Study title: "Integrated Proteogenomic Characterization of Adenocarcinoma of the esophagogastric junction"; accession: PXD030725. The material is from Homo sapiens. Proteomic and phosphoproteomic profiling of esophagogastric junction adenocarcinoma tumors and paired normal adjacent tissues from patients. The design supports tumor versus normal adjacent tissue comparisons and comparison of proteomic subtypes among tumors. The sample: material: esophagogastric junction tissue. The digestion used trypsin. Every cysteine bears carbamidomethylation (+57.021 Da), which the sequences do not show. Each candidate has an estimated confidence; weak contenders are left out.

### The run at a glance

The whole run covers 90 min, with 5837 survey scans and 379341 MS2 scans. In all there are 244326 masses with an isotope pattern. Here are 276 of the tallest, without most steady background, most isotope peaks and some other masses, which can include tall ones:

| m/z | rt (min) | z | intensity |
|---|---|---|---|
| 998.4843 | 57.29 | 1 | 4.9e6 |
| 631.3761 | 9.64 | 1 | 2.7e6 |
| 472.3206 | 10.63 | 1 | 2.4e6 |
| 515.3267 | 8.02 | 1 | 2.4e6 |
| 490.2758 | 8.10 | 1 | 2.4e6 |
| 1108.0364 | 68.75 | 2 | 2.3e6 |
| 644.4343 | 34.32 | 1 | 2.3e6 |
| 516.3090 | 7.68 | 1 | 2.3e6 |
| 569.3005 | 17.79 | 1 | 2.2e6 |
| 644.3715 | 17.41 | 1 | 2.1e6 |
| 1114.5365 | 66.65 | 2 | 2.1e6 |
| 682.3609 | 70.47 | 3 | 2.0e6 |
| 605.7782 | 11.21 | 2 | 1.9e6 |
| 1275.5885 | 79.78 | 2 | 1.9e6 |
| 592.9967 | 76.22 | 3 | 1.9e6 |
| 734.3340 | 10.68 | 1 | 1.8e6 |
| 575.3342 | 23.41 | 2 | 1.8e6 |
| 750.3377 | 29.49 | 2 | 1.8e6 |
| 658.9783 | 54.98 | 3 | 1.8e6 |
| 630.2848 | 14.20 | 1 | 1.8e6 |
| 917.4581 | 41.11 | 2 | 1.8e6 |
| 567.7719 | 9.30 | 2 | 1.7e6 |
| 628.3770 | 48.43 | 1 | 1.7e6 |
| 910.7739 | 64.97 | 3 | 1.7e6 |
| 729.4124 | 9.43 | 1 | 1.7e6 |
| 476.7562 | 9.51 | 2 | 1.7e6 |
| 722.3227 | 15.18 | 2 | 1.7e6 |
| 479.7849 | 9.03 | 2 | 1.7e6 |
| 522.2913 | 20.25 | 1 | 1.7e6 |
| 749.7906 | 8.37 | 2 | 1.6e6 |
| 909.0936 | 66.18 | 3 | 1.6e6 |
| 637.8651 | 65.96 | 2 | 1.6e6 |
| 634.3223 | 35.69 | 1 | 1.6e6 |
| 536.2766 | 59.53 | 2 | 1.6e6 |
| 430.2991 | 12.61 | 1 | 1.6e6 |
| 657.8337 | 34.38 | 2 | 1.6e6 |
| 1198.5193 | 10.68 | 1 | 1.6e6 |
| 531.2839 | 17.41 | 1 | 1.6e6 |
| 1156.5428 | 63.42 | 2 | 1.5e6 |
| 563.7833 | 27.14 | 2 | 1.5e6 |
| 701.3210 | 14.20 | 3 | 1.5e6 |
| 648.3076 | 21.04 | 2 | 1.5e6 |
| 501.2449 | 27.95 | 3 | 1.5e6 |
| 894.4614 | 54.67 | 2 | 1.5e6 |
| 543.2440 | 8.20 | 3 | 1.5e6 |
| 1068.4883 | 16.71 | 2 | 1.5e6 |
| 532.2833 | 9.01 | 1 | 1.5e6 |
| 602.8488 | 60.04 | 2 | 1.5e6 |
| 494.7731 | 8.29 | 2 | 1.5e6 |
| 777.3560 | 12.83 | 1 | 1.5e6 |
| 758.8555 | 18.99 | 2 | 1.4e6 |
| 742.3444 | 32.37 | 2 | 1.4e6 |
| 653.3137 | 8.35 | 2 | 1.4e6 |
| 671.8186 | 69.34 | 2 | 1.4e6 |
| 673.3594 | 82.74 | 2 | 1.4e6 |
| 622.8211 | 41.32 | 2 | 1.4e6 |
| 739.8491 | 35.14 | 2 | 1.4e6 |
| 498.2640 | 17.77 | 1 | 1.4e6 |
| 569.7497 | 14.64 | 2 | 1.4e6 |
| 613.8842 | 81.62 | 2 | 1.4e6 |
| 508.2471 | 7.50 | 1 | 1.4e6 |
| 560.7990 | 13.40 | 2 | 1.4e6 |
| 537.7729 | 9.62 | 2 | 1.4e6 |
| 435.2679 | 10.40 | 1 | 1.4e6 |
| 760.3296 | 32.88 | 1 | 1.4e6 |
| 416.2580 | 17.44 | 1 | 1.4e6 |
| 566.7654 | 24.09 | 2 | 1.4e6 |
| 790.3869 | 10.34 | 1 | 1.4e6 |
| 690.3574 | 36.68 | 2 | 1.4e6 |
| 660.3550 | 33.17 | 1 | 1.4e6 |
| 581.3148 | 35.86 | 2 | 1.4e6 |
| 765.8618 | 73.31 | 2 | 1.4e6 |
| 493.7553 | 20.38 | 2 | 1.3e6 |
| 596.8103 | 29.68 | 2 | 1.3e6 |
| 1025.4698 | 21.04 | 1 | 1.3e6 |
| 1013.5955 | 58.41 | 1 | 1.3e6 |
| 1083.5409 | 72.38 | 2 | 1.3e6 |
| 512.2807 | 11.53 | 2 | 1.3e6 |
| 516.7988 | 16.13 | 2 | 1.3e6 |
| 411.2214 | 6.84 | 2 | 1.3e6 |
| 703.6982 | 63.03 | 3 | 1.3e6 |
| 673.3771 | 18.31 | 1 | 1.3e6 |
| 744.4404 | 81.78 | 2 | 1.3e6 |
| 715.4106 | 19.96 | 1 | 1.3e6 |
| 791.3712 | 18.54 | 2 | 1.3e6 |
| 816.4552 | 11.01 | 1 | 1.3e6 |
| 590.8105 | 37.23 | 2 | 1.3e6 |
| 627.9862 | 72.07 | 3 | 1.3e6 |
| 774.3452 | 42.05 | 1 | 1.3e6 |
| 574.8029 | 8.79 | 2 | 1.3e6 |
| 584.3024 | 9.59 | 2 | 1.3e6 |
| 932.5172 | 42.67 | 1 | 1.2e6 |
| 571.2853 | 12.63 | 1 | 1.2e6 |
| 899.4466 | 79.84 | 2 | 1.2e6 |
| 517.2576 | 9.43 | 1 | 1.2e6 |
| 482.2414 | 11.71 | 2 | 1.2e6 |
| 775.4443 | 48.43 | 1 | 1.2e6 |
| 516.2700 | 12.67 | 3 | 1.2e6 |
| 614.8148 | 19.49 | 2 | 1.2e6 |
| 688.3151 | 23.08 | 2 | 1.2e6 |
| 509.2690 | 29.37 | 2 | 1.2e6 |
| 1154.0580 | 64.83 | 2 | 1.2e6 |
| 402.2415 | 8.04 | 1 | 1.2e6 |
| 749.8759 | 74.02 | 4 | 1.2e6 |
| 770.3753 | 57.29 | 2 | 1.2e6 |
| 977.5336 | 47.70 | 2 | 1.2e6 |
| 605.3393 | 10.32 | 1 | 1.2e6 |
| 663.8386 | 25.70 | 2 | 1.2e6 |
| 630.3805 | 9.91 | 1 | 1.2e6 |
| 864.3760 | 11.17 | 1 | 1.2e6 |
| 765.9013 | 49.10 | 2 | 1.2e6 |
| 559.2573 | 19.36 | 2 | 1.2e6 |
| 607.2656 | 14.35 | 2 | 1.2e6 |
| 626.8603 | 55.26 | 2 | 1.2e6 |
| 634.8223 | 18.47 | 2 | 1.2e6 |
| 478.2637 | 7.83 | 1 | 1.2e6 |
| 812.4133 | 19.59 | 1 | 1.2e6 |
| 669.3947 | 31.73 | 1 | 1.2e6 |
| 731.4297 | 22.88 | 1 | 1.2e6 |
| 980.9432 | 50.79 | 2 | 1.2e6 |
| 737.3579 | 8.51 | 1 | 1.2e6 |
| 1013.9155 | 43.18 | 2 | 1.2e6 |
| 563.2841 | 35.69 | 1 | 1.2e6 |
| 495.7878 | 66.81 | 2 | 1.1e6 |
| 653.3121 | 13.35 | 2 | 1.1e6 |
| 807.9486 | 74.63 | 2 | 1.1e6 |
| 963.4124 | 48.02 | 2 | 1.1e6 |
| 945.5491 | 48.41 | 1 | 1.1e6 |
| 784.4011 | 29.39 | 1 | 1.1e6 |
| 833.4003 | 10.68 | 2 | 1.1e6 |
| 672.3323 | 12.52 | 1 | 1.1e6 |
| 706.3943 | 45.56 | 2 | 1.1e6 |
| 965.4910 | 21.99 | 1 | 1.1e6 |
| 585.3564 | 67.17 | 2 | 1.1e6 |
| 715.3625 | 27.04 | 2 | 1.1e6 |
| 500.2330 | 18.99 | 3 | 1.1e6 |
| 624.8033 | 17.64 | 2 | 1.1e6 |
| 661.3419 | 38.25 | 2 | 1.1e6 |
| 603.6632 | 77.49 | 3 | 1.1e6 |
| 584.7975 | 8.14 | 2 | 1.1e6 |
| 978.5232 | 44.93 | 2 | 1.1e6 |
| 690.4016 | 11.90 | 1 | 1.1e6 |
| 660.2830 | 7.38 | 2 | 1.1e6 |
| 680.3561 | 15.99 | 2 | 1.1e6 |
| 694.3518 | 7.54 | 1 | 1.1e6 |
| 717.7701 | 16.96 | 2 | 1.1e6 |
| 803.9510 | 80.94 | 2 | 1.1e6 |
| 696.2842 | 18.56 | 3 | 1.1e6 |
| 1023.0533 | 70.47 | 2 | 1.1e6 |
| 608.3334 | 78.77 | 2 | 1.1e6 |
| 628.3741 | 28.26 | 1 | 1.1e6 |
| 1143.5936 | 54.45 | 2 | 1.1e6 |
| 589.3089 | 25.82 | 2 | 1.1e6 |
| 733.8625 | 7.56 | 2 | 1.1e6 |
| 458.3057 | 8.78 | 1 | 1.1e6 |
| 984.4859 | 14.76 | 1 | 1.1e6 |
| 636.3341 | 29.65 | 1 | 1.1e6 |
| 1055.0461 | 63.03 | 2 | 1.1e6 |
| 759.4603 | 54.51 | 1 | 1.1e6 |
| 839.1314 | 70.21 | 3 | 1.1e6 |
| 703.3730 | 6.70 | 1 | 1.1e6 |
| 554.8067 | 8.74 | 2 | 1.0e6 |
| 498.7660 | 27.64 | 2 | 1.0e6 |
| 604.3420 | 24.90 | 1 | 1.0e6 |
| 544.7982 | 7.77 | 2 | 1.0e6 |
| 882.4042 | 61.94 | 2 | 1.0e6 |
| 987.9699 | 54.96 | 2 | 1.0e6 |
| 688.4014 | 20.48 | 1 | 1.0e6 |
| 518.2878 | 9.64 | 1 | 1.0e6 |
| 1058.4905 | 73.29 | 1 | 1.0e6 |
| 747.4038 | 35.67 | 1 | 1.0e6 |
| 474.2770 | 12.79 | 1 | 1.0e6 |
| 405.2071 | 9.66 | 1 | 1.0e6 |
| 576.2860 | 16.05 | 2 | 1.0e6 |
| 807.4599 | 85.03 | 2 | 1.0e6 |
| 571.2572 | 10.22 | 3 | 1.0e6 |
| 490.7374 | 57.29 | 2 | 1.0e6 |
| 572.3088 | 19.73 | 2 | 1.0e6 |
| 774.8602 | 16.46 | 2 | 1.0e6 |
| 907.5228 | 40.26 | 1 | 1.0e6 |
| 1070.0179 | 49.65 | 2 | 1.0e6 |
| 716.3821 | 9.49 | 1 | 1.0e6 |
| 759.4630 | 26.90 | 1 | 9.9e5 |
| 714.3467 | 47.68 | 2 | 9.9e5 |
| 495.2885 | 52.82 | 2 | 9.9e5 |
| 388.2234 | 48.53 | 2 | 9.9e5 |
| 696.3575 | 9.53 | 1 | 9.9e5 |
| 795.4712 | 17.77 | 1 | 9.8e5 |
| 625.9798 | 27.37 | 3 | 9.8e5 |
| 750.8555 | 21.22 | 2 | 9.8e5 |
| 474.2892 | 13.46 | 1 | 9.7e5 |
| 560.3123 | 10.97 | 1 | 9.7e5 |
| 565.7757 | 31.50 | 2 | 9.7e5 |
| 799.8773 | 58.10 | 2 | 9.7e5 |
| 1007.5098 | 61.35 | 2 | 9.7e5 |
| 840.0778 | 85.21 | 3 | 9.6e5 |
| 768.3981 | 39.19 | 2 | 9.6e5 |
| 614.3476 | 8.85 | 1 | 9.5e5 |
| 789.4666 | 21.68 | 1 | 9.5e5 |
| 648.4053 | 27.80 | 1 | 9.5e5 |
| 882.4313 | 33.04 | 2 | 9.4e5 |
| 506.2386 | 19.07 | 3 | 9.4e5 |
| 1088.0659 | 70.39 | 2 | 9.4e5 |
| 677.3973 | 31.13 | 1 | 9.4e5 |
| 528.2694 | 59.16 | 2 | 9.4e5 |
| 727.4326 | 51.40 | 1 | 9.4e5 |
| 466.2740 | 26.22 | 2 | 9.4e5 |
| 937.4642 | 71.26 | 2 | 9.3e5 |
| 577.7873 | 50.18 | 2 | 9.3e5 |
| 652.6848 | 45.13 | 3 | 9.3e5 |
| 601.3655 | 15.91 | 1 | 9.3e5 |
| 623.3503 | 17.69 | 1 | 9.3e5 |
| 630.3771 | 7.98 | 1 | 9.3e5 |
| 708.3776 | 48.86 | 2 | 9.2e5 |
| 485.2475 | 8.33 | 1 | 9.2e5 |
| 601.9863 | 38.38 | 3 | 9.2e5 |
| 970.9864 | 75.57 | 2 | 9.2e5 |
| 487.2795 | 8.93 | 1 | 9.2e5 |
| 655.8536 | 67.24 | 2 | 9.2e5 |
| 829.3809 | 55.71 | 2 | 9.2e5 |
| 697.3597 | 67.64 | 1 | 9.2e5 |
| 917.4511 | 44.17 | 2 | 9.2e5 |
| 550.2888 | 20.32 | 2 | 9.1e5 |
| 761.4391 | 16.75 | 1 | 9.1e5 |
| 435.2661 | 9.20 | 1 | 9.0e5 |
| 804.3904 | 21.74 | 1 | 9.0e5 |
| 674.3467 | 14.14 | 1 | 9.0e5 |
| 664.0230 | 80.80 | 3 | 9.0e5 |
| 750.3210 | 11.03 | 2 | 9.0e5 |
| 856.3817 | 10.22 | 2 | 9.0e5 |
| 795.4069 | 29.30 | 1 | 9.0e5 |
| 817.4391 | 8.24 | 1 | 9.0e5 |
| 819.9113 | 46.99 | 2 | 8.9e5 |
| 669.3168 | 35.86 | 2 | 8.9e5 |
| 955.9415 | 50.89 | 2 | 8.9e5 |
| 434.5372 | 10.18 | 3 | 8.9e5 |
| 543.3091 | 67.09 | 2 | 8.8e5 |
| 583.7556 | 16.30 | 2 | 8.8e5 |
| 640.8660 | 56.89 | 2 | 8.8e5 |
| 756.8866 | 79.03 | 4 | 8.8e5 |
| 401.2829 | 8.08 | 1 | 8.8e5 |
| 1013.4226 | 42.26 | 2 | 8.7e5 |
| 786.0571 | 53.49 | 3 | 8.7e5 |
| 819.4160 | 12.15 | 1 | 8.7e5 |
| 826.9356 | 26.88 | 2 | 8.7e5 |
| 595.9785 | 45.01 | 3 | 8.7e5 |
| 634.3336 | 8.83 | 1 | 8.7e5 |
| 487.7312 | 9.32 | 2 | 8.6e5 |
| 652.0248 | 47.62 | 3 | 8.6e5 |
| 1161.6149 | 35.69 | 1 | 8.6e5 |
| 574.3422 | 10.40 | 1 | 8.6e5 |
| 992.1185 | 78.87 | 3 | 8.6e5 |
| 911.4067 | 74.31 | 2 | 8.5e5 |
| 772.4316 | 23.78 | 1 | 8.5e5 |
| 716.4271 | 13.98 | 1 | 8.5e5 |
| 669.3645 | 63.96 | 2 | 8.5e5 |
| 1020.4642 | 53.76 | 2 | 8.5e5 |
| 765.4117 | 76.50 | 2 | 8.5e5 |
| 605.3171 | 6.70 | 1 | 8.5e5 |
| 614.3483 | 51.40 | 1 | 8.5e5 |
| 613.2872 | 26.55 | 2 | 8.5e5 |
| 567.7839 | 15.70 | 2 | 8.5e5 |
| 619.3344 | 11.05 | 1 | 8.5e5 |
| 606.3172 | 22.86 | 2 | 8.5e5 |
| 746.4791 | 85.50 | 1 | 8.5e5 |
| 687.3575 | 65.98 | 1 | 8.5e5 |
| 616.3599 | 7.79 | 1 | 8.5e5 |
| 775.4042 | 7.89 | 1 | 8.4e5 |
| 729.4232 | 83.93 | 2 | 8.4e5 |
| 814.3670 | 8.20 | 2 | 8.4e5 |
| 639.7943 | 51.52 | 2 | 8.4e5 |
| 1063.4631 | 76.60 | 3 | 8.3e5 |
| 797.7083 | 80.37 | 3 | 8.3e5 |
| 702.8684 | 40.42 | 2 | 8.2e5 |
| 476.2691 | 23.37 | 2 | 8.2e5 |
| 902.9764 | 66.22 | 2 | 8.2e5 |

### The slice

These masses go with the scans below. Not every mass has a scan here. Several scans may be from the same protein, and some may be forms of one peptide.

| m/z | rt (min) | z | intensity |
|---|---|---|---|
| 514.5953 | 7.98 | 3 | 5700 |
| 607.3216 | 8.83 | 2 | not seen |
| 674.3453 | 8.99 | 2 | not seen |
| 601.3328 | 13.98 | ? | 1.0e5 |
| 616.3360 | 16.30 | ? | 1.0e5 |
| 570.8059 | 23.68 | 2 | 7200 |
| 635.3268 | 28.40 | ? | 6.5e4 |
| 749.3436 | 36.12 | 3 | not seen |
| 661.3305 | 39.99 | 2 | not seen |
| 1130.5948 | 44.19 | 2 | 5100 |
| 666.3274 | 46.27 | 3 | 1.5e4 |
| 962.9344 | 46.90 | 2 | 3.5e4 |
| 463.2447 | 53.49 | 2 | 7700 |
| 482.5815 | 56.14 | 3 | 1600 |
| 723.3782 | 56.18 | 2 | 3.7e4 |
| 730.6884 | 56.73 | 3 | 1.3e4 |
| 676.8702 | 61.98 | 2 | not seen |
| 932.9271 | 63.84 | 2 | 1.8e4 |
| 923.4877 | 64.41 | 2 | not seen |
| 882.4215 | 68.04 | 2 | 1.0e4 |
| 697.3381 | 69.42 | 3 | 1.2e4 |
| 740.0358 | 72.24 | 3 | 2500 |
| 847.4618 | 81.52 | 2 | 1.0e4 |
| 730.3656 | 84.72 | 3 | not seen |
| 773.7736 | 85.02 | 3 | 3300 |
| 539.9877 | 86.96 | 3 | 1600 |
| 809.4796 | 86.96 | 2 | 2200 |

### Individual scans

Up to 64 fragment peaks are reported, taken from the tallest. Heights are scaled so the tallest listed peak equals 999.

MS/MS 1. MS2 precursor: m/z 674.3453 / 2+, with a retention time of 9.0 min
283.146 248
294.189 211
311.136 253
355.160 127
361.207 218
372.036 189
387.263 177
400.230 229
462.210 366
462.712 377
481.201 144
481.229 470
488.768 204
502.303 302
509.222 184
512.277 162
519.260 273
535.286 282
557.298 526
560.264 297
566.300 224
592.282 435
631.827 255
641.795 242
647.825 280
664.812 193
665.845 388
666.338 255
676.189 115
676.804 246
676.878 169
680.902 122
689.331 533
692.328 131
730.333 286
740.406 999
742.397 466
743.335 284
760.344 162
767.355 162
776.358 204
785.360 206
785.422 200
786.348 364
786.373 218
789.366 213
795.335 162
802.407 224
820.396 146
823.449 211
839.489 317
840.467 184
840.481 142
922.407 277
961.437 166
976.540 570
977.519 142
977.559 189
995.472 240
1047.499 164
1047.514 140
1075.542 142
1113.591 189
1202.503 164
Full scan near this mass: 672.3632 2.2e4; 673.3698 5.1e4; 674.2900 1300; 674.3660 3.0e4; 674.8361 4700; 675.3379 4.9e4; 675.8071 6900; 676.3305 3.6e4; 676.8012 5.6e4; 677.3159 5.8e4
Possible sequences:
* SFHHVTHDLVR, 0.99
From: Transformation/transcription domain-associated protein (TRRAP, Q9Y4A5)
Annotated peaks: y4 502.30 | y6 740.41 | y7 839.49 | y8 976.54 | y8(2+) 488.77 | y9 1113.59 | y9(2+) 557.30 | b4 509.22 | b8 961.44 | a4 481.23 | precursor-NH3(2+) 665.85

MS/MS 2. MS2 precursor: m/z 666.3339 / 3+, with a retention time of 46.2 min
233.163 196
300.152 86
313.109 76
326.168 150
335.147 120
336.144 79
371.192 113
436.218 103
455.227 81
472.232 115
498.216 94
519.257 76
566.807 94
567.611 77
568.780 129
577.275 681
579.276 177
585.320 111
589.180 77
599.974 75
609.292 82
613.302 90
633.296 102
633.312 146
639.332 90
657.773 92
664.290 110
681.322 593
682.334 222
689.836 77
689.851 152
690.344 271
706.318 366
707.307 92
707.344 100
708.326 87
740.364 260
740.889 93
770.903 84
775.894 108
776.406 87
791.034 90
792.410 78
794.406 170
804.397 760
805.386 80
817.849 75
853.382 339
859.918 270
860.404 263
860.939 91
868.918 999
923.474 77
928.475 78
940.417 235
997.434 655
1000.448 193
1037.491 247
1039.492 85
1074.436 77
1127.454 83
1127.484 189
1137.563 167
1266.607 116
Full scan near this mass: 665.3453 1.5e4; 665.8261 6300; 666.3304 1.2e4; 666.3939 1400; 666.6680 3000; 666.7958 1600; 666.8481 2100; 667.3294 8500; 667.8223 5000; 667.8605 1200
Possible sequences:
* FLEGATIEVDQIHTHMR, 0.99
From: Transformation/transcription domain-associated protein (TRRAP, Q9Y4A5)
Annotated peaks: y5 681.32 | y6 794.41 | y8 1037.49 | y8(2+) 519.26 | y9(2+) 568.78 | y10(2+) 633.31 | y11(2+) 689.85 | y12(2+) 740.36 | y13(2+) 775.89 | y14(2+) 804.40 | y15(2+) 868.92 | y5-NH3 664.29 | y6-H2O 776.41 | y15-H2O(2+) 859.92 | y15-NH3(2+) 860.40 | a2 233.16 | internal LEG 300.15 | internal LEGA 371.19

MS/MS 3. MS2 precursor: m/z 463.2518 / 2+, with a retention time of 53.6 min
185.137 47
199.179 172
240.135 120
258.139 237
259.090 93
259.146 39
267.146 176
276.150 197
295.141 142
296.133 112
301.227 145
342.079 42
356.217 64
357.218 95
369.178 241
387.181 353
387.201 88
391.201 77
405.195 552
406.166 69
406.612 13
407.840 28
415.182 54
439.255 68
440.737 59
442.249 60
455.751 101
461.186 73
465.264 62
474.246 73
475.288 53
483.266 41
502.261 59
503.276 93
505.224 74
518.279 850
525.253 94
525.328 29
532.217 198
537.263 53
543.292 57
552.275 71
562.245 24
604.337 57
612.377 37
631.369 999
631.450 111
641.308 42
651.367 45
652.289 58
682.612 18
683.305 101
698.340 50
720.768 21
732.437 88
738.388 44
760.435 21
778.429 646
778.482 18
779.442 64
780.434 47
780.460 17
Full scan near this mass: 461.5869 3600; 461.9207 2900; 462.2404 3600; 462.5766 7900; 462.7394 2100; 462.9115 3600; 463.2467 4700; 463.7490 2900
Possible sequences:
* FFLIEEK, 0.99
From: Transformation/transcription domain-associated protein (TRRAP, Q9Y4A5)
Annotated peaks: y2 276.15 | y3 405.20 | y4 518.28 | y5 631.37 | y6 778.43 | b2 295.14 | y2-H2O 258.14 | y3-H2O 387.18 | a2 267.15 | internal EE 259.09 | internal LIE 356.22

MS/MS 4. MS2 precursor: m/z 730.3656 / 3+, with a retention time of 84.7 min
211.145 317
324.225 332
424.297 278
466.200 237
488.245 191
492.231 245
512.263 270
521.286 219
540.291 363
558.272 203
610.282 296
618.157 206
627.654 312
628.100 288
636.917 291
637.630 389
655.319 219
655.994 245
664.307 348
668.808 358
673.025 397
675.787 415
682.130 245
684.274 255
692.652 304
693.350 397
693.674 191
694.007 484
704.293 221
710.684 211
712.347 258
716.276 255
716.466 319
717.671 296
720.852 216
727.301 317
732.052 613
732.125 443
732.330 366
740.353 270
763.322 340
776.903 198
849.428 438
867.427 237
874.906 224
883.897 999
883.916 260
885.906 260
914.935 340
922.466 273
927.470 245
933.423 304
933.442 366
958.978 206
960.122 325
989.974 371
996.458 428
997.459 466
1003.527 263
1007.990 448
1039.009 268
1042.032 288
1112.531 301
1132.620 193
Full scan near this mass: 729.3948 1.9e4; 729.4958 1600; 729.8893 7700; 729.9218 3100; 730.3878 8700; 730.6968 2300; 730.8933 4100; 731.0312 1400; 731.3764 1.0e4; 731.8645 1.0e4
Possible sequences:
* LPIVSDDLSHWSSIFMWR, 0.90
From: Transformation/transcription domain-associated protein (TRRAP, Q9Y4A5)
Annotated peaks: y3 492.23 | y8 1112.53 | y10(2+) 668.81 | y14(2+) 883.90 | y15(2+) 933.44 | y16(2+) 989.97 | b2 211.15 | b3 324.23 | b15(2+) 849.43 | b16(2+) 914.94 | b17(2+) 1007.99 | y14-H2O(2+) 874.91

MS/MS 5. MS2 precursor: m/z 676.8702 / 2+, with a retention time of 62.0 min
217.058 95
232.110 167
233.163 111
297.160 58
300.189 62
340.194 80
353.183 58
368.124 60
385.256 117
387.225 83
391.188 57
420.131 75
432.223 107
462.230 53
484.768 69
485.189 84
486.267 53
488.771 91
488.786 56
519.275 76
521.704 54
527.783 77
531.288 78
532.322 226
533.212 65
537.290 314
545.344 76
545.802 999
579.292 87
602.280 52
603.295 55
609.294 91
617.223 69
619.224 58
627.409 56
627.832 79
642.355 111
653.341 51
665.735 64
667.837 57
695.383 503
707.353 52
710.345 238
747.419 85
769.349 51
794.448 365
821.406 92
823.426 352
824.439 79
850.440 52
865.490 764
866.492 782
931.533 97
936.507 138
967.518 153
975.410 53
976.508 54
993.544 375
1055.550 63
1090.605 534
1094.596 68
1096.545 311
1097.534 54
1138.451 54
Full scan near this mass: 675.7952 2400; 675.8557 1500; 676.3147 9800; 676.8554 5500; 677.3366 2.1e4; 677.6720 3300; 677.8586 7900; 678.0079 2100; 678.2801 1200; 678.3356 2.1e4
Possible sequences:
* VYPQAVYFPIR, 0.99
From: Transformation/transcription domain-associated protein (TRRAP, Q9Y4A5)
Annotated peaks: y3 385.26 | y4 532.32 | y5 695.38 | y6 794.45 | y7 865.49 | y8 993.54 | y9 1090.61 | y9(2+) 545.80 | b7 821.41 | y8-NH3 976.51 | y8-NH3(2+) 488.77 | y9-NH3(2+) 537.29 | internal QAVY 462.23 | y7 13C 866.49

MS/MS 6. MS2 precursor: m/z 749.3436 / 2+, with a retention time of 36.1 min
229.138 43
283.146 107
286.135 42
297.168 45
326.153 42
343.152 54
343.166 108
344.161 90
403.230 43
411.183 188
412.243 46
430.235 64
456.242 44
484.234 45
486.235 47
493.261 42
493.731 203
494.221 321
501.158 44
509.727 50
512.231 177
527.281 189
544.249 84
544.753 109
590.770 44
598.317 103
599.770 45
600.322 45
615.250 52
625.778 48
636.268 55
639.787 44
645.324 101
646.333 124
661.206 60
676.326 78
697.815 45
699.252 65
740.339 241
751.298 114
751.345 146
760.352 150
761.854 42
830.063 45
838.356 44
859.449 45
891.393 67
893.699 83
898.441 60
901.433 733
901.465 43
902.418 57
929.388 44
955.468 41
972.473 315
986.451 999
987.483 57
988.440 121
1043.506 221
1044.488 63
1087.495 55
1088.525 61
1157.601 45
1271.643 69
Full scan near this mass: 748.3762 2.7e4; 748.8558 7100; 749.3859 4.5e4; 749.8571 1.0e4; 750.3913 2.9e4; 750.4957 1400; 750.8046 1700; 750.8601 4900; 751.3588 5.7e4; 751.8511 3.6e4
Possible sequences:
* [Gln->pyro-Glu]-QGIETPEDQNDLR, 0.90
From: Splicing factor 1 (SF1, Q15637)
Annotated peaks: y3 403.23 | y5 645.32 | y6 760.35 | y8 986.45 | y8(2+) 493.73 | y9 1087.50 | y9(2+) 544.25 | b4 411.18 | b5 512.23 | y10-H2O(2+) 599.77 | b5-H2O 494.22 | a5 484.23 | precursor-H2O(2+) 740.34 | internal PEDQND 699.25 | y9(2+) 13C 544.75
Probably mixed in: NLDLAAPTAEEAQR/2 at m/z 749.87, with b4 456.24 | b5 527.28 | b6 598.32 | y8 901.43 | y9 972.47 | y10 1043.51

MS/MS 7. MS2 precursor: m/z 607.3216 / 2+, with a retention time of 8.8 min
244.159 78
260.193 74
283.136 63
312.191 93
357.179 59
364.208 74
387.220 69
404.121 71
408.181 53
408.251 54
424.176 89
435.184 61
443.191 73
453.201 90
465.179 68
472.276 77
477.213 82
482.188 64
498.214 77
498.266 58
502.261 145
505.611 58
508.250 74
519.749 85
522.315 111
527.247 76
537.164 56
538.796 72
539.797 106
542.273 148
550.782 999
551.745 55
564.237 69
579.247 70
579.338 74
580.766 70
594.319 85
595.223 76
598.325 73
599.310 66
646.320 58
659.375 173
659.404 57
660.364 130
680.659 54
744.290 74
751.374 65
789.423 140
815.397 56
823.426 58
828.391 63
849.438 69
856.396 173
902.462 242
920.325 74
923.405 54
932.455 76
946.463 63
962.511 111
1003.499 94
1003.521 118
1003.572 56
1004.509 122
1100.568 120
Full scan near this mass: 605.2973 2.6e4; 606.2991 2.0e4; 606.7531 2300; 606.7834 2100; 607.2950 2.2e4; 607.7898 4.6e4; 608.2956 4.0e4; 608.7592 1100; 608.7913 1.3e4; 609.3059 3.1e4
Possible sequences:
* IPTNEHLRPH, 0.98
From: Transformation/transcription domain-associated protein (TRRAP, Q9Y4A5)
Annotated peaks: y4 522.32 | y5 659.38 | y7 902.46 | y8 1003.50 | y8(2+) 502.26 | y9 1100.57 | y9(2+) 550.78 | b3 312.19 | y9-NH3(2+) 542.27 | precursor-H2O(2+) 598.33

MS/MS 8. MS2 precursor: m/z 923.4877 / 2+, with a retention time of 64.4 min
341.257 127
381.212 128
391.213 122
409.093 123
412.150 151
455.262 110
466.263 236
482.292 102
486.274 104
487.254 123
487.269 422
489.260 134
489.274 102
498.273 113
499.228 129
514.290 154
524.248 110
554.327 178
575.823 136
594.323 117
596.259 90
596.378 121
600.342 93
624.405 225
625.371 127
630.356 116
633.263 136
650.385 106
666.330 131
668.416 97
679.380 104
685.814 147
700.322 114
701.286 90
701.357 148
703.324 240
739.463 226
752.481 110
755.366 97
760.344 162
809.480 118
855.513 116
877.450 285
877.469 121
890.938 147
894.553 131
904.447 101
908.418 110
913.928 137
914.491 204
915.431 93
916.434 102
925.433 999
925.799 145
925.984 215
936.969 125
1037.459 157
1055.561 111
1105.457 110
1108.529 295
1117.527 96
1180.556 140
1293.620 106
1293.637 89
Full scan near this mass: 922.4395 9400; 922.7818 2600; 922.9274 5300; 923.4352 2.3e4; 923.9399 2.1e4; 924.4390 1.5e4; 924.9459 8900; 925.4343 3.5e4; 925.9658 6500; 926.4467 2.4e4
Possible sequences:
* IAALNALAACNYLPQSR, 0.90
From: Transformation/transcription domain-associated protein (TRRAP, Q9Y4A5)
Annotated peaks: y4 487.27 | y5 600.34 | y7 877.45 | y9 1108.53 | b6 554.33 | b9 809.48 | b5-NH3 466.26 | b7-NH3 650.39 | precursor-H2O(2+) 914.49

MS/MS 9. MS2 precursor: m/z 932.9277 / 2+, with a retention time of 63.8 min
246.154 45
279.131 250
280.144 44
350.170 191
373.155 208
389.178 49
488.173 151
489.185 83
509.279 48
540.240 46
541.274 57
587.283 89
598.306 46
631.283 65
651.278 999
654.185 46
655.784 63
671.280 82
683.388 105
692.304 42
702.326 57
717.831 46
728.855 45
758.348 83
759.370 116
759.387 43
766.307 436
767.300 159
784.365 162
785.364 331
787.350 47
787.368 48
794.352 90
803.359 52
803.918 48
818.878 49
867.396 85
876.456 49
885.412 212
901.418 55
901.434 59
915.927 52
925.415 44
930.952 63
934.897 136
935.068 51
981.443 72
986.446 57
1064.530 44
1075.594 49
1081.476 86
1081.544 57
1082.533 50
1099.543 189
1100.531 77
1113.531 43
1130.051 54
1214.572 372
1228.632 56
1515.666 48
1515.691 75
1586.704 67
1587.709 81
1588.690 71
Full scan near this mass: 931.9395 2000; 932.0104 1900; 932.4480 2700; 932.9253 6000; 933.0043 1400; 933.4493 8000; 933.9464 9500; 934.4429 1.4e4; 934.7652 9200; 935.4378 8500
Possible sequences:
* HSVESMITTLDP[Oxidation]GMAPY, 0.50
* HSVESMITTLDPGM[Oxidation]APY, 0.45
These differ only in where the modification sits.
From: Protein PRRC1 (PRRC1, Q96M27)
Annotated peaks (best match): y2 279.13 | y3 350.17 | y6 651.28 | y7 766.31 | y10 1081.48 | b5 540.24 | b6 671.28 | b7 784.37 | b8 885.41 | b10 1099.54 | b11 1214.57 | b14 1515.69 | b14(2+) 758.35 | b15 1586.70 | b8-H2O 867.40 | b10-H2O 1081.54 | b10-H2O(2+) 541.27 | internal P[Oxidation]GMA 373.16 | b15 13C 1587.71

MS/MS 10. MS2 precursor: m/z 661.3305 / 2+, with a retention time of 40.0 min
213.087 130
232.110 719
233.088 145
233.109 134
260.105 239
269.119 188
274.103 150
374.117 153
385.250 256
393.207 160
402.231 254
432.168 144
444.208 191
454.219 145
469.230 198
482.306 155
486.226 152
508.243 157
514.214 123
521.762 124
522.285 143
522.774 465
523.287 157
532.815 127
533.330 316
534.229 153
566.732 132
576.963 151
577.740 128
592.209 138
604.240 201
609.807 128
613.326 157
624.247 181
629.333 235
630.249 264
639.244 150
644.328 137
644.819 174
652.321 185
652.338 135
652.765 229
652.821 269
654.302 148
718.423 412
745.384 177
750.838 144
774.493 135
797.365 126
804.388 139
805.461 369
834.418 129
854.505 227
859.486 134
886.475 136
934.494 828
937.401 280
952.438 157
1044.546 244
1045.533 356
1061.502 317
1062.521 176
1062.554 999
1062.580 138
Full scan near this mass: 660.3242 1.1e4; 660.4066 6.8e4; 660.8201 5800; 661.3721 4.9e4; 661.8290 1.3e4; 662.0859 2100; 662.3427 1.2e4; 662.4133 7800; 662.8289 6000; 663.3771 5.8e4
Possible sequences:
* CVQESSVFIPR, 0.99
From: C-X-C motif chemokine 13 (CXCL13, O43927)
Annotated peaks: y3 385.25 | y6 718.42 | y7 805.46 | y8 934.49 | y9 1062.55 | b2 260.11 | b5 604.24 | b8 937.40 | y9-H2O 1044.55 | y9-NH3 1045.53 | y9-H2O(2+) 522.77 | a2 232.11 | precursor-H2O(2+) 652.32 | precursor-NH3(2+) 652.82 | internal QESS 432.17 | internal VQES 444.21

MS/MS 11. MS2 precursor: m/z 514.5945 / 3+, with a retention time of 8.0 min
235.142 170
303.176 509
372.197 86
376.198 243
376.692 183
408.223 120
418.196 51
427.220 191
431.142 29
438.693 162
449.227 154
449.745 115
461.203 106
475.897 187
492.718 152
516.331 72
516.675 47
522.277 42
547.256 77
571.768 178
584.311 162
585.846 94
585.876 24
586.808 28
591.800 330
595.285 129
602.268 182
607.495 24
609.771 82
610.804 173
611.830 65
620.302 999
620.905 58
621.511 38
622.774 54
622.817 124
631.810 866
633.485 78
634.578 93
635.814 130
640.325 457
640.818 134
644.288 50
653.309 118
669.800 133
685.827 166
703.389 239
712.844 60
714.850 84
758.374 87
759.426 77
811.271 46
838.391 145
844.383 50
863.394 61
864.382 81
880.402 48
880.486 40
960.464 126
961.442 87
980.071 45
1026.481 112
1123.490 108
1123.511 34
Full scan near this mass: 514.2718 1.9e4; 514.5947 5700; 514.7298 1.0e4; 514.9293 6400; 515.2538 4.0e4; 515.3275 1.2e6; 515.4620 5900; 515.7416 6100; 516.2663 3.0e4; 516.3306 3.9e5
Possible sequences:
* VYPERPRPEDQR, 0.99
From: Homocysteine-responsive endoplasmic reticulum-resident ubiquitin-like domain member 1 protein (HERPUD1, Q15011)
Annotated peaks: y2 303.18 | y3 418.20 | y5 644.29 | y7(2+) 449.23 | y9(2+) 591.80 | y10(2+) 640.33 | y10(3+) 427.22 | b7(2+) 449.75 | b10(2+) 620.30 | y10-NH3(2+) 631.81 | y11-H2O(2+) 712.84 | b7-H2O 880.49 | a2 235.14

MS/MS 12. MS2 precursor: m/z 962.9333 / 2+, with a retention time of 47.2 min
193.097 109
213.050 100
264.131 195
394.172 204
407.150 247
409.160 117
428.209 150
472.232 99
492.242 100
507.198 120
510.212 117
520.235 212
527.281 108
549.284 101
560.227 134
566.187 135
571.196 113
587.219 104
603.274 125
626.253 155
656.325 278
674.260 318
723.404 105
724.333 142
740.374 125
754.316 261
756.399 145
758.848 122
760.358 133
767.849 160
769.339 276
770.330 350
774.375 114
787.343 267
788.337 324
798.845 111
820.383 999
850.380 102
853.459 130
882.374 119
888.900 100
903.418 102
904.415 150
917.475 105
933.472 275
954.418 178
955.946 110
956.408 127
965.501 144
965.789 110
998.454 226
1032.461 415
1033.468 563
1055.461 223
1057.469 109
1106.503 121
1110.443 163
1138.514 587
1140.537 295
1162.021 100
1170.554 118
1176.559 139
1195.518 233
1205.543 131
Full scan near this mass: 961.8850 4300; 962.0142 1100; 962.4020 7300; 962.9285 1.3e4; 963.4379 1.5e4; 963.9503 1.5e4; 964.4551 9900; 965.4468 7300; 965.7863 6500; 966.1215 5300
Possible sequences:
* NIDDESLPSSIQTMSCK, 0.90
From: Transformation/transcription domain-associated protein (TRRAP, Q9Y4A5)
Annotated peaks: y3 394.17 | y5 626.25 | y6 754.32 | y10 1138.51 | b5 587.22 | b6 674.26 | b7 787.34 | y4-H2O 507.20 | y7-NH3 850.38 | b7-H2O 769.34 | precursor-NH3(2+) 954.42
Probably mixed in: GYNDDYYEESYFTTR/2 at m/z 961.89, with y6 774.38 | y7 903.42 | y8 1032.46 | y9 1195.52

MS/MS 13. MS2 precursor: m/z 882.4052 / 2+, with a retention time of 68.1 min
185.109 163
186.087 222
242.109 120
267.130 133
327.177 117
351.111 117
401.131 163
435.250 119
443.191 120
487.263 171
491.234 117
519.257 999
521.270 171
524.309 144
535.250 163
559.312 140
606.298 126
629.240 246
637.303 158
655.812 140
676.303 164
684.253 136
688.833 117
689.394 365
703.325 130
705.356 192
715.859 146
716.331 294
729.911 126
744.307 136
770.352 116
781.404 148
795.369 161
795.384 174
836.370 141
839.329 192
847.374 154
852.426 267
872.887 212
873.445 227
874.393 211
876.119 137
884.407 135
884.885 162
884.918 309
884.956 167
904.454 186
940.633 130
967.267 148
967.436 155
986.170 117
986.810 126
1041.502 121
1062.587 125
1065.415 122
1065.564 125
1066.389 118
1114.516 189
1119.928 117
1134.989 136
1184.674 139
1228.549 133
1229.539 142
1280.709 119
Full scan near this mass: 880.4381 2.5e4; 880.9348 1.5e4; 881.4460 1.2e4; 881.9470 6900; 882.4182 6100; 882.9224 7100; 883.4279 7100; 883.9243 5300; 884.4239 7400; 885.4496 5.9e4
Possible sequences:
* GQFTTDFDFSVPGSMK, 0.99
From: Transformation/transcription domain-associated protein (TRRAP, Q9Y4A5)
Annotated peaks: y5 519.26 | y7 705.36 | y8 852.43 | y9 967.44 | y10 1114.52 | y11 1229.54 | y13(2+) 716.33 | b2 186.09 | b5 535.25

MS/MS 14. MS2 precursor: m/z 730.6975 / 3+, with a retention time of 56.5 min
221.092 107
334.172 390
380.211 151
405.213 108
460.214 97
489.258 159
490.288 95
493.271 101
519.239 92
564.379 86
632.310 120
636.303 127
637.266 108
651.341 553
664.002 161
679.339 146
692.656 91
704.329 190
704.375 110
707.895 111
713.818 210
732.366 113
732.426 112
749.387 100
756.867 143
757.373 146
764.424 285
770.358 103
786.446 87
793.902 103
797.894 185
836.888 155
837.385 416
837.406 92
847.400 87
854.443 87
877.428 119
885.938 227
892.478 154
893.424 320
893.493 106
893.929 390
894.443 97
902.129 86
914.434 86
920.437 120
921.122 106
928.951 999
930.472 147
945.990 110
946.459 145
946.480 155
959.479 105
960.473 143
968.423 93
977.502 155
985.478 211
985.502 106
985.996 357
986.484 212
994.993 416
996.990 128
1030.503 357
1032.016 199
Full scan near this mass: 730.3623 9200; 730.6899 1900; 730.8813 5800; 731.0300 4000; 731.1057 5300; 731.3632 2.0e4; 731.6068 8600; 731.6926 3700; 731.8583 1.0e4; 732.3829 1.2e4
Possible sequences:
* GYLAICHPEEQQLSFIER, 0.90
From: Transformation/transcription domain-associated protein (TRRAP, Q9Y4A5)
Annotated peaks: y5 651.34 | y6 764.42 | y7 892.48 | y12(2+) 756.87 | y13(2+) 836.89 | y14(2+) 893.42 | y15(2+) 928.95 | y16(2+) 985.50 | b2 221.09 | b3 334.17 | b4 405.21 | b12(2+) 713.82 | b13(2+) 770.36 | y11-H2O(2+) 679.34 | y15-NH3(2+) 920.44 | b8-H2O 894.44 | y12(2+) 13C 757.37 | y14(2+) 13C 893.93

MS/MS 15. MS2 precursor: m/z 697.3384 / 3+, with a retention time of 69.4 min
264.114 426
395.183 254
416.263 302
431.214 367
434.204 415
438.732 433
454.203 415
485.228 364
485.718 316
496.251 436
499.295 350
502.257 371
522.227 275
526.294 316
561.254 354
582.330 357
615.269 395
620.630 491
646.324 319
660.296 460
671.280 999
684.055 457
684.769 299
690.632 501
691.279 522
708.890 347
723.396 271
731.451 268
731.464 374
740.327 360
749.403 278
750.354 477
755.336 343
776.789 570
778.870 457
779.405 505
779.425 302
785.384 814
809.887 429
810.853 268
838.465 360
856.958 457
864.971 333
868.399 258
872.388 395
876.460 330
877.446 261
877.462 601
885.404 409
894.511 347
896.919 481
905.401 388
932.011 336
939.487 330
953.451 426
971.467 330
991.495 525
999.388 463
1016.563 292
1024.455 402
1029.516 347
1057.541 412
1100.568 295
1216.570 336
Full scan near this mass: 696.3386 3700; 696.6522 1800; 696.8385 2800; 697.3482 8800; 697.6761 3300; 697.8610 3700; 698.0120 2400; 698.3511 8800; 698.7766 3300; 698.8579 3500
Possible sequences:
* HSVESMITTLDPGMAPYIK, 0.90
From: Protein PRRC1 (PRRC1, Q96M27)
Annotated peaks: y7 779.41 | y8 876.46 | y8(2+) 438.73 | y9 991.50 | y9(2+) 496.25 | b6 671.28 | b8 885.40 | b14(2+) 750.35 | b5-H2O 522.23 | b8-H2O(2+) 434.20

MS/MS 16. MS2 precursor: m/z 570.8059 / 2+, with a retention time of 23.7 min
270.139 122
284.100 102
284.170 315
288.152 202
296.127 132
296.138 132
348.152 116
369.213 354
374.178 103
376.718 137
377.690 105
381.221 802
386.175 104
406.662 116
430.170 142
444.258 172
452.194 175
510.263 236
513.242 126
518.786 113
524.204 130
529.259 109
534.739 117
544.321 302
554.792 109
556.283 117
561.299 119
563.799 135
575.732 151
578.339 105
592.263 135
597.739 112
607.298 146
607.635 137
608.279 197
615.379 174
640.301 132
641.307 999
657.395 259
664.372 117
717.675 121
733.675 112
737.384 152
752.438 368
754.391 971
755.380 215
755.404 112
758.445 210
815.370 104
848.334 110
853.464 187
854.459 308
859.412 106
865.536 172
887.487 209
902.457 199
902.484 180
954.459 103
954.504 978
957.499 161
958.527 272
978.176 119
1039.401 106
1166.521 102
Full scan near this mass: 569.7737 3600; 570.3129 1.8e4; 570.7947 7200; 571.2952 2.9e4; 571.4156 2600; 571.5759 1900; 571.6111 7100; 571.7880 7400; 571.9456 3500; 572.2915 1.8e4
Possible sequences:
* SVTVIMEPHK, 0.99
From: Transformation/transcription domain-associated protein (TRRAP, Q9Y4A5)
Annotated peaks: y2 284.17 | y3 381.22 | y4 510.26 | y5 641.31 | y6 754.39 | y7 853.46 | y8 954.50 | b3 288.15 | y9-NH3(2+) 518.79 | b4-H2O 369.21

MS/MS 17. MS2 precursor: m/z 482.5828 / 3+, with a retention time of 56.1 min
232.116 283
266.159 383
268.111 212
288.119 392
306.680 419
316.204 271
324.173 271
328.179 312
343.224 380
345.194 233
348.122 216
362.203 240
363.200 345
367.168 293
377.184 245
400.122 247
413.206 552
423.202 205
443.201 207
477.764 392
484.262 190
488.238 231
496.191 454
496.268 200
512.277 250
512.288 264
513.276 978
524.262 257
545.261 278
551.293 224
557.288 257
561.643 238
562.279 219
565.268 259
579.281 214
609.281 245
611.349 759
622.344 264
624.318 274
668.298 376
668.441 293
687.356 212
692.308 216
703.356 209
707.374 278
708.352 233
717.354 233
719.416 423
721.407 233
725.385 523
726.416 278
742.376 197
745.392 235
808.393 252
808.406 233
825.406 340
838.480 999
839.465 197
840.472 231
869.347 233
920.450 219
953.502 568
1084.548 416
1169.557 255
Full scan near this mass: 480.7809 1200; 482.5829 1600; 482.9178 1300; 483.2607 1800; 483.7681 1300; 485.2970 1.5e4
Possible sequences:
* LFTMDLNVVEHK, 0.99
From: Transformation/transcription domain-associated protein (TRRAP, Q9Y4A5)
Annotated peaks: y4 512.29 | y5 611.35 | y6 725.39 | y6(2+) 363.20 | y7 838.48 | y8 953.50 | y9 1084.55 | b3 362.20 | y2-H2O 266.16 | y6-H2O 707.37 | b6-H2O 703.36 | internal TMD 348.12

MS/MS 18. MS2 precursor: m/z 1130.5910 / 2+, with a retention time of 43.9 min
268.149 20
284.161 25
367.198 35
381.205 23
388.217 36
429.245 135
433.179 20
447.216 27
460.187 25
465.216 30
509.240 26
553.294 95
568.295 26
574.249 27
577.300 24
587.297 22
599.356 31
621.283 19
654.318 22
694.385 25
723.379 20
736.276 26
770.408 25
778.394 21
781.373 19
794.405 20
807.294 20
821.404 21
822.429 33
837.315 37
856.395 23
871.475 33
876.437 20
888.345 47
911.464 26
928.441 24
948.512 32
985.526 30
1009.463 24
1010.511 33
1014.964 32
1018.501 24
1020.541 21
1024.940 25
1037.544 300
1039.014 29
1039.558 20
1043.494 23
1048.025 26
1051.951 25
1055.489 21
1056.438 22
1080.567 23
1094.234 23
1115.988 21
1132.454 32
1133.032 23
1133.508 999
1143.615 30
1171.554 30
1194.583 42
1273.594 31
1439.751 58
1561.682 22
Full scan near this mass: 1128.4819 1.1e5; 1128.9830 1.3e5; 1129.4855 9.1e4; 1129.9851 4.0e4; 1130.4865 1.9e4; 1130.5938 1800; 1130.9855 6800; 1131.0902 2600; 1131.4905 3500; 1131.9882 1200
Possible sequences:
* SVPPATPATPTSPATVDAAVPGAGK, 0.90
From: Phostensin (PPP1R18, Q6NYC8)
Annotated peaks: y5 429.25 | y7 599.36 | y11 985.53 | y17(2+) 770.41 | y23(2+) 1037.54 | b3 284.16 | b6 553.29 | b9 822.43 | b11 1020.54 | y12-NH3 1039.56 | internal PPAT 367.20

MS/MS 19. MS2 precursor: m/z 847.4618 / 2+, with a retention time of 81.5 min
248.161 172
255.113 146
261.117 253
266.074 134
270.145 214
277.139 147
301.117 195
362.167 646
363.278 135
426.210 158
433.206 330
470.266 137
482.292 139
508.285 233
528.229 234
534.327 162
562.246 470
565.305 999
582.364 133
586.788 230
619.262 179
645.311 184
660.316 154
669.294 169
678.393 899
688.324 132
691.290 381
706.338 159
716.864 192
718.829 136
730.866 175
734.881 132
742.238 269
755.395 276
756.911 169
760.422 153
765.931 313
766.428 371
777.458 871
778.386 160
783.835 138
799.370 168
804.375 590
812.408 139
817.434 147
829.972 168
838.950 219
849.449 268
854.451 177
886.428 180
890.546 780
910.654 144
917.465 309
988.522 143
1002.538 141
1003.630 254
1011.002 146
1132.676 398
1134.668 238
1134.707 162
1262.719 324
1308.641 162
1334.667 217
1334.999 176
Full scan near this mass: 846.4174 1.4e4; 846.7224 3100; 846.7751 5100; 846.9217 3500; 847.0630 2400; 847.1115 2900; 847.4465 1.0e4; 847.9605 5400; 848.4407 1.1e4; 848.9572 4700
Possible sequences:
* YPTAEEILVLGGYLR, 0.99
From: Phostensin (PPP1R18, Q6NYC8)
Annotated peaks: y4 508.29 | y5 565.31 | y6 678.39 | y7 777.46 | y8 890.55 | y9 1003.63 | y10 1132.68 | y14(2+) 765.93 | b3 362.17 | b4 433.21 | b5 562.25 | b6 691.29 | b7 804.38 | b8 917.47 | y7-NH3 760.42 | y14-H2O(2+) 756.91 | precursor-NH3(2+) 838.95 | internal PTA 270.15 | internal PTAEE 528.23 | y14(2+) 13C 766.43

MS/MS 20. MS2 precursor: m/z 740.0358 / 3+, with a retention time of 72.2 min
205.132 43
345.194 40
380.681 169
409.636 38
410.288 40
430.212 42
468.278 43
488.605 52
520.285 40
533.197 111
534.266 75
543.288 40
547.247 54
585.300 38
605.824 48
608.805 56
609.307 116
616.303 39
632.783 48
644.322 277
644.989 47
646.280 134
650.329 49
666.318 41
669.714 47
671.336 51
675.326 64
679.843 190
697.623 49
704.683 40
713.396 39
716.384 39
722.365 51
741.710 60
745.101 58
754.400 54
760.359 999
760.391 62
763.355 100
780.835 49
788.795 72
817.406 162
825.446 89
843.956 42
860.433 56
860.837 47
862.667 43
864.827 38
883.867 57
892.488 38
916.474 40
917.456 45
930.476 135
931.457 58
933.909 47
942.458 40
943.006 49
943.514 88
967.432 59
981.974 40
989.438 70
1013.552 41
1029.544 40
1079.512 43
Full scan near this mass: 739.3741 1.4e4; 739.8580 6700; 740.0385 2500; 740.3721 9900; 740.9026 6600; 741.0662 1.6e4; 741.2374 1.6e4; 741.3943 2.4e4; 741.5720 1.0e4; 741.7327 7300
Possible sequences: no peptide assigned

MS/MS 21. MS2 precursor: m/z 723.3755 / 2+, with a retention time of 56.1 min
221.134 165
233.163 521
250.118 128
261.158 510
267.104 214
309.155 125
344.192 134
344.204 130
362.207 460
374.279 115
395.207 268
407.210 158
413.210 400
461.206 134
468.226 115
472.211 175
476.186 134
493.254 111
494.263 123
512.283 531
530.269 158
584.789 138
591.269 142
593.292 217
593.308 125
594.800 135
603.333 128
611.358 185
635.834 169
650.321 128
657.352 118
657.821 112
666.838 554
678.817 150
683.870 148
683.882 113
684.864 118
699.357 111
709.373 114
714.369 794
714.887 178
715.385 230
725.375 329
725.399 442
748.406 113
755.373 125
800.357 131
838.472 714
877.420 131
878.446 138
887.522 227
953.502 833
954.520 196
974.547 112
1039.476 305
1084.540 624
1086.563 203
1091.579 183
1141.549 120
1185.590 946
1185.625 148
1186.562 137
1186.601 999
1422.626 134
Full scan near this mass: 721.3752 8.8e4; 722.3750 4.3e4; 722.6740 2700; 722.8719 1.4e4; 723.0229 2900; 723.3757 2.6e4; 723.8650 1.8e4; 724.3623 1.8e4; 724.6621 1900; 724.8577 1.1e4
Same neutral mass as scan 17, at another charge and at about the same time. Recurring here: that scan's b3, y4, y5, y6, y7, y8 and y9.
Possible sequences:
* LFTMDLNVVEHK, 0.99
From: Transformation/transcription domain-associated protein (TRRAP, Q9Y4A5)
Annotated peaks: y3 413.21 | y4 512.28 | y5 611.36 | y6 725.40 | y7 838.47 | y8 953.50 | y9 1084.54 | y10 1185.59 | y10(2+) 593.31 | y11(2+) 666.84 | b2 261.16 | b3 362.21 | b4 493.25 | b11(2+) 650.32 | y3-H2O 395.21 | y4-H2O 494.26 | y10-NH3(2+) 584.79 | y11-H2O(2+) 657.82 | b3-H2O 344.19 | a2 233.16 | precursor-H2O(2+) 714.37 | internal TMDL 461.21 | y10 13C 1186.60

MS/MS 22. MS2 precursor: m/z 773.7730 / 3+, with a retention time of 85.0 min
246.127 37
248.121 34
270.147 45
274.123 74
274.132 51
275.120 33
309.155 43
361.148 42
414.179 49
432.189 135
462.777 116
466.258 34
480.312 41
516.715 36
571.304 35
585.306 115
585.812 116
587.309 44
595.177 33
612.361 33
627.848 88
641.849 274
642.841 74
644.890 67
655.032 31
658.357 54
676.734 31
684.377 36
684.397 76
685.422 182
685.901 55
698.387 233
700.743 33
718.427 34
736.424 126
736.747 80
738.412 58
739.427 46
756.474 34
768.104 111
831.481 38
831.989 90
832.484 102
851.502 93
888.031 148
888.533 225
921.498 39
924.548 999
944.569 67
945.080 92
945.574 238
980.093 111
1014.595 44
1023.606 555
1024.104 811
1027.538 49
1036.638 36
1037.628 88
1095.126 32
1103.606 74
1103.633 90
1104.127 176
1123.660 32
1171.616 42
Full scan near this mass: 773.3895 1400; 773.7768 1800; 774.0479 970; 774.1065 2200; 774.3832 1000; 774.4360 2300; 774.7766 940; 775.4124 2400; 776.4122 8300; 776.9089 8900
Possible sequences:
* ICSAIINLFHLIPAAPQTLVK, 0.99
From: Transformation/transcription domain-associated protein (TRRAP, Q9Y4A5)
Annotated peaks: y6 685.42 | y9 924.55 | y9(2+) 462.78 | y10 1037.63 | y15(2+) 831.48 | y16(2+) 888.03 | y17(2+) 944.57 | y18(2+) 980.09 | y19(2+) 1023.61 | y20(2+) 1103.63 | b2 274.12 | b3 361.15 | b4 432.19 | b6 658.36 | b10(2+) 585.31 | b11(2+) 641.85 | b12(2+) 698.39 | y7-NH3 739.43 | y19-H2O(2+) 1014.60 | y20-NH3(2+) 1095.13 | b4-H2O 414.18 | b13-NH3(2+) 738.41 | b17-H2O(2+) 921.50 | a2 246.13 | precursor-NH3(3+) 768.10 | b10(2+) 13C 585.81 | y16(2+) 13C 888.53 | y19(2+) 13C 1024.10 | y20(2+) 13C 1104.13

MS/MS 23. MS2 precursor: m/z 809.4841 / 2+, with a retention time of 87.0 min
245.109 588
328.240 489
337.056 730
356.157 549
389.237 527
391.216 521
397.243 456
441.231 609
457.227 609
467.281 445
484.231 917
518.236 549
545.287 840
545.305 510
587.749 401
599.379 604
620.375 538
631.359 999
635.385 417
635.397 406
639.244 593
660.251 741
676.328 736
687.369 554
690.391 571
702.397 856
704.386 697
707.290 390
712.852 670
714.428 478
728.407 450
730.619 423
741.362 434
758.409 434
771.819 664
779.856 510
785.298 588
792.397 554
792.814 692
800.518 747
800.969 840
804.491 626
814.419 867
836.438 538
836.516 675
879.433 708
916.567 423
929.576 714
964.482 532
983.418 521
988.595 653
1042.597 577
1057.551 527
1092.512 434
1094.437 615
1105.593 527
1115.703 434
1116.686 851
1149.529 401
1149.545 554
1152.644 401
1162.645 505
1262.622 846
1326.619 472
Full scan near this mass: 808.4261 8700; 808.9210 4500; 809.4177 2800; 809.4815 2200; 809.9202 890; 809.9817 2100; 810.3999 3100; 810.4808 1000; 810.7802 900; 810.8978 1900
Possible sequences:
* KNFIQAILTSLIEK, 0.90
From: Transformation/transcription domain-associated protein (TRRAP, Q9Y4A5)
Annotated peaks: y3 389.24 | y6 690.39 | y8 916.57 | b5 631.36 | b6 702.40 | precursor-NH3(2+) 800.97

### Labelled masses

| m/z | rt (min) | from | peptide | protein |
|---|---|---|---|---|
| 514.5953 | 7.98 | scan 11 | VYPERPRPEDQR | HERPUD1 |
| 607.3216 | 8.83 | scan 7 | IPTNEHLRPH | TRRAP |
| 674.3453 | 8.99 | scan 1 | SFHHVTHDLVR | TRRAP |
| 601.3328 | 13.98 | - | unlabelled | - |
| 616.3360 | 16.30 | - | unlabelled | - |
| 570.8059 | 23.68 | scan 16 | SVTVIMEPHK | TRRAP |
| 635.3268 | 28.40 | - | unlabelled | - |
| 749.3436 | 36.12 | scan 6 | [Gln->pyro-Glu]-QGIETPEDQNDLR | SF1 |
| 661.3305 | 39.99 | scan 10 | CVQESSVFIPR | CXCL13 |
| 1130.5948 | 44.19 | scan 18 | SVPPATPATPTSPATVDAAVPGAGK | PPP1R18 |
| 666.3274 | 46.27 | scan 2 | FLEGATIEVDQIHTHMR | TRRAP |
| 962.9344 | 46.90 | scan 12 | NIDDESLPSSIQTMSCK | TRRAP |
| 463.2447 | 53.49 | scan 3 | FFLIEEK | TRRAP |
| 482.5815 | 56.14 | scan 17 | LFTMDLNVVEHK | TRRAP |
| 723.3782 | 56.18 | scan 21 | LFTMDLNVVEHK | TRRAP |
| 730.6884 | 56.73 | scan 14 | GYLAICHPEEQQLSFIER | TRRAP |
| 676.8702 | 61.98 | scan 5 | VYPQAVYFPIR | TRRAP |
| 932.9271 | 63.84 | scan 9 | HSVESMITTLDP[Oxidation]GMAPY (site uncertain) | PRRC1 |
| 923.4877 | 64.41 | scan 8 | IAALNALAACNYLPQSR | TRRAP |
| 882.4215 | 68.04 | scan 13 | GQFTTDFDFSVPGSMK | TRRAP |
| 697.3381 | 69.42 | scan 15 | HSVESMITTLDPGMAPYIK | PRRC1 |
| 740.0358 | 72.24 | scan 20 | unlabelled | - |
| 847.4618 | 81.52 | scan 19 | YPTAEEILVLGGYLR | PPP1R18 |
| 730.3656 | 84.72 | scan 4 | LPIVSDDLSHWSSIFMWR | TRRAP |
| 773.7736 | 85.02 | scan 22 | ICSAIINLFHLIPAAPQTLVK | TRRAP |
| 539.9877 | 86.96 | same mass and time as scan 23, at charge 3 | KNFIQAILTSLIEK | TRRAP |
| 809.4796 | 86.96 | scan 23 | KNFIQAILTSLIEK | TRRAP |

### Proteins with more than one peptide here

- Scans 1, 2, 3, 4, 5, 7, 8, 12, 13, 14, 16, 17, 21, 22 and 23: 14 peptides of Transformation/transcription domain-associated protein (TRRAP, Q9Y4A5). These scans cover residues 100-109, 405-421, 1237-1247, 1274-1283, 1322-1333, 1367-1383, 1412-1428, 1513-1533, 2344-2357, 2889-2906, 2978-2995, 3260-3270, 3418-3433 and 3458-3464 of its 3859 residues.
- Scans 9 and 15: 2 peptides of Protein PRRC1 (PRRC1, Q96M27). These scans cover residues 235-253 of its 445 residues.
- Scans 18 and 19: 2 peptides of Phostensin (PPP1R18, Q6NYC8). These scans cover residues 479-503 and 506-520 of its 613 residues.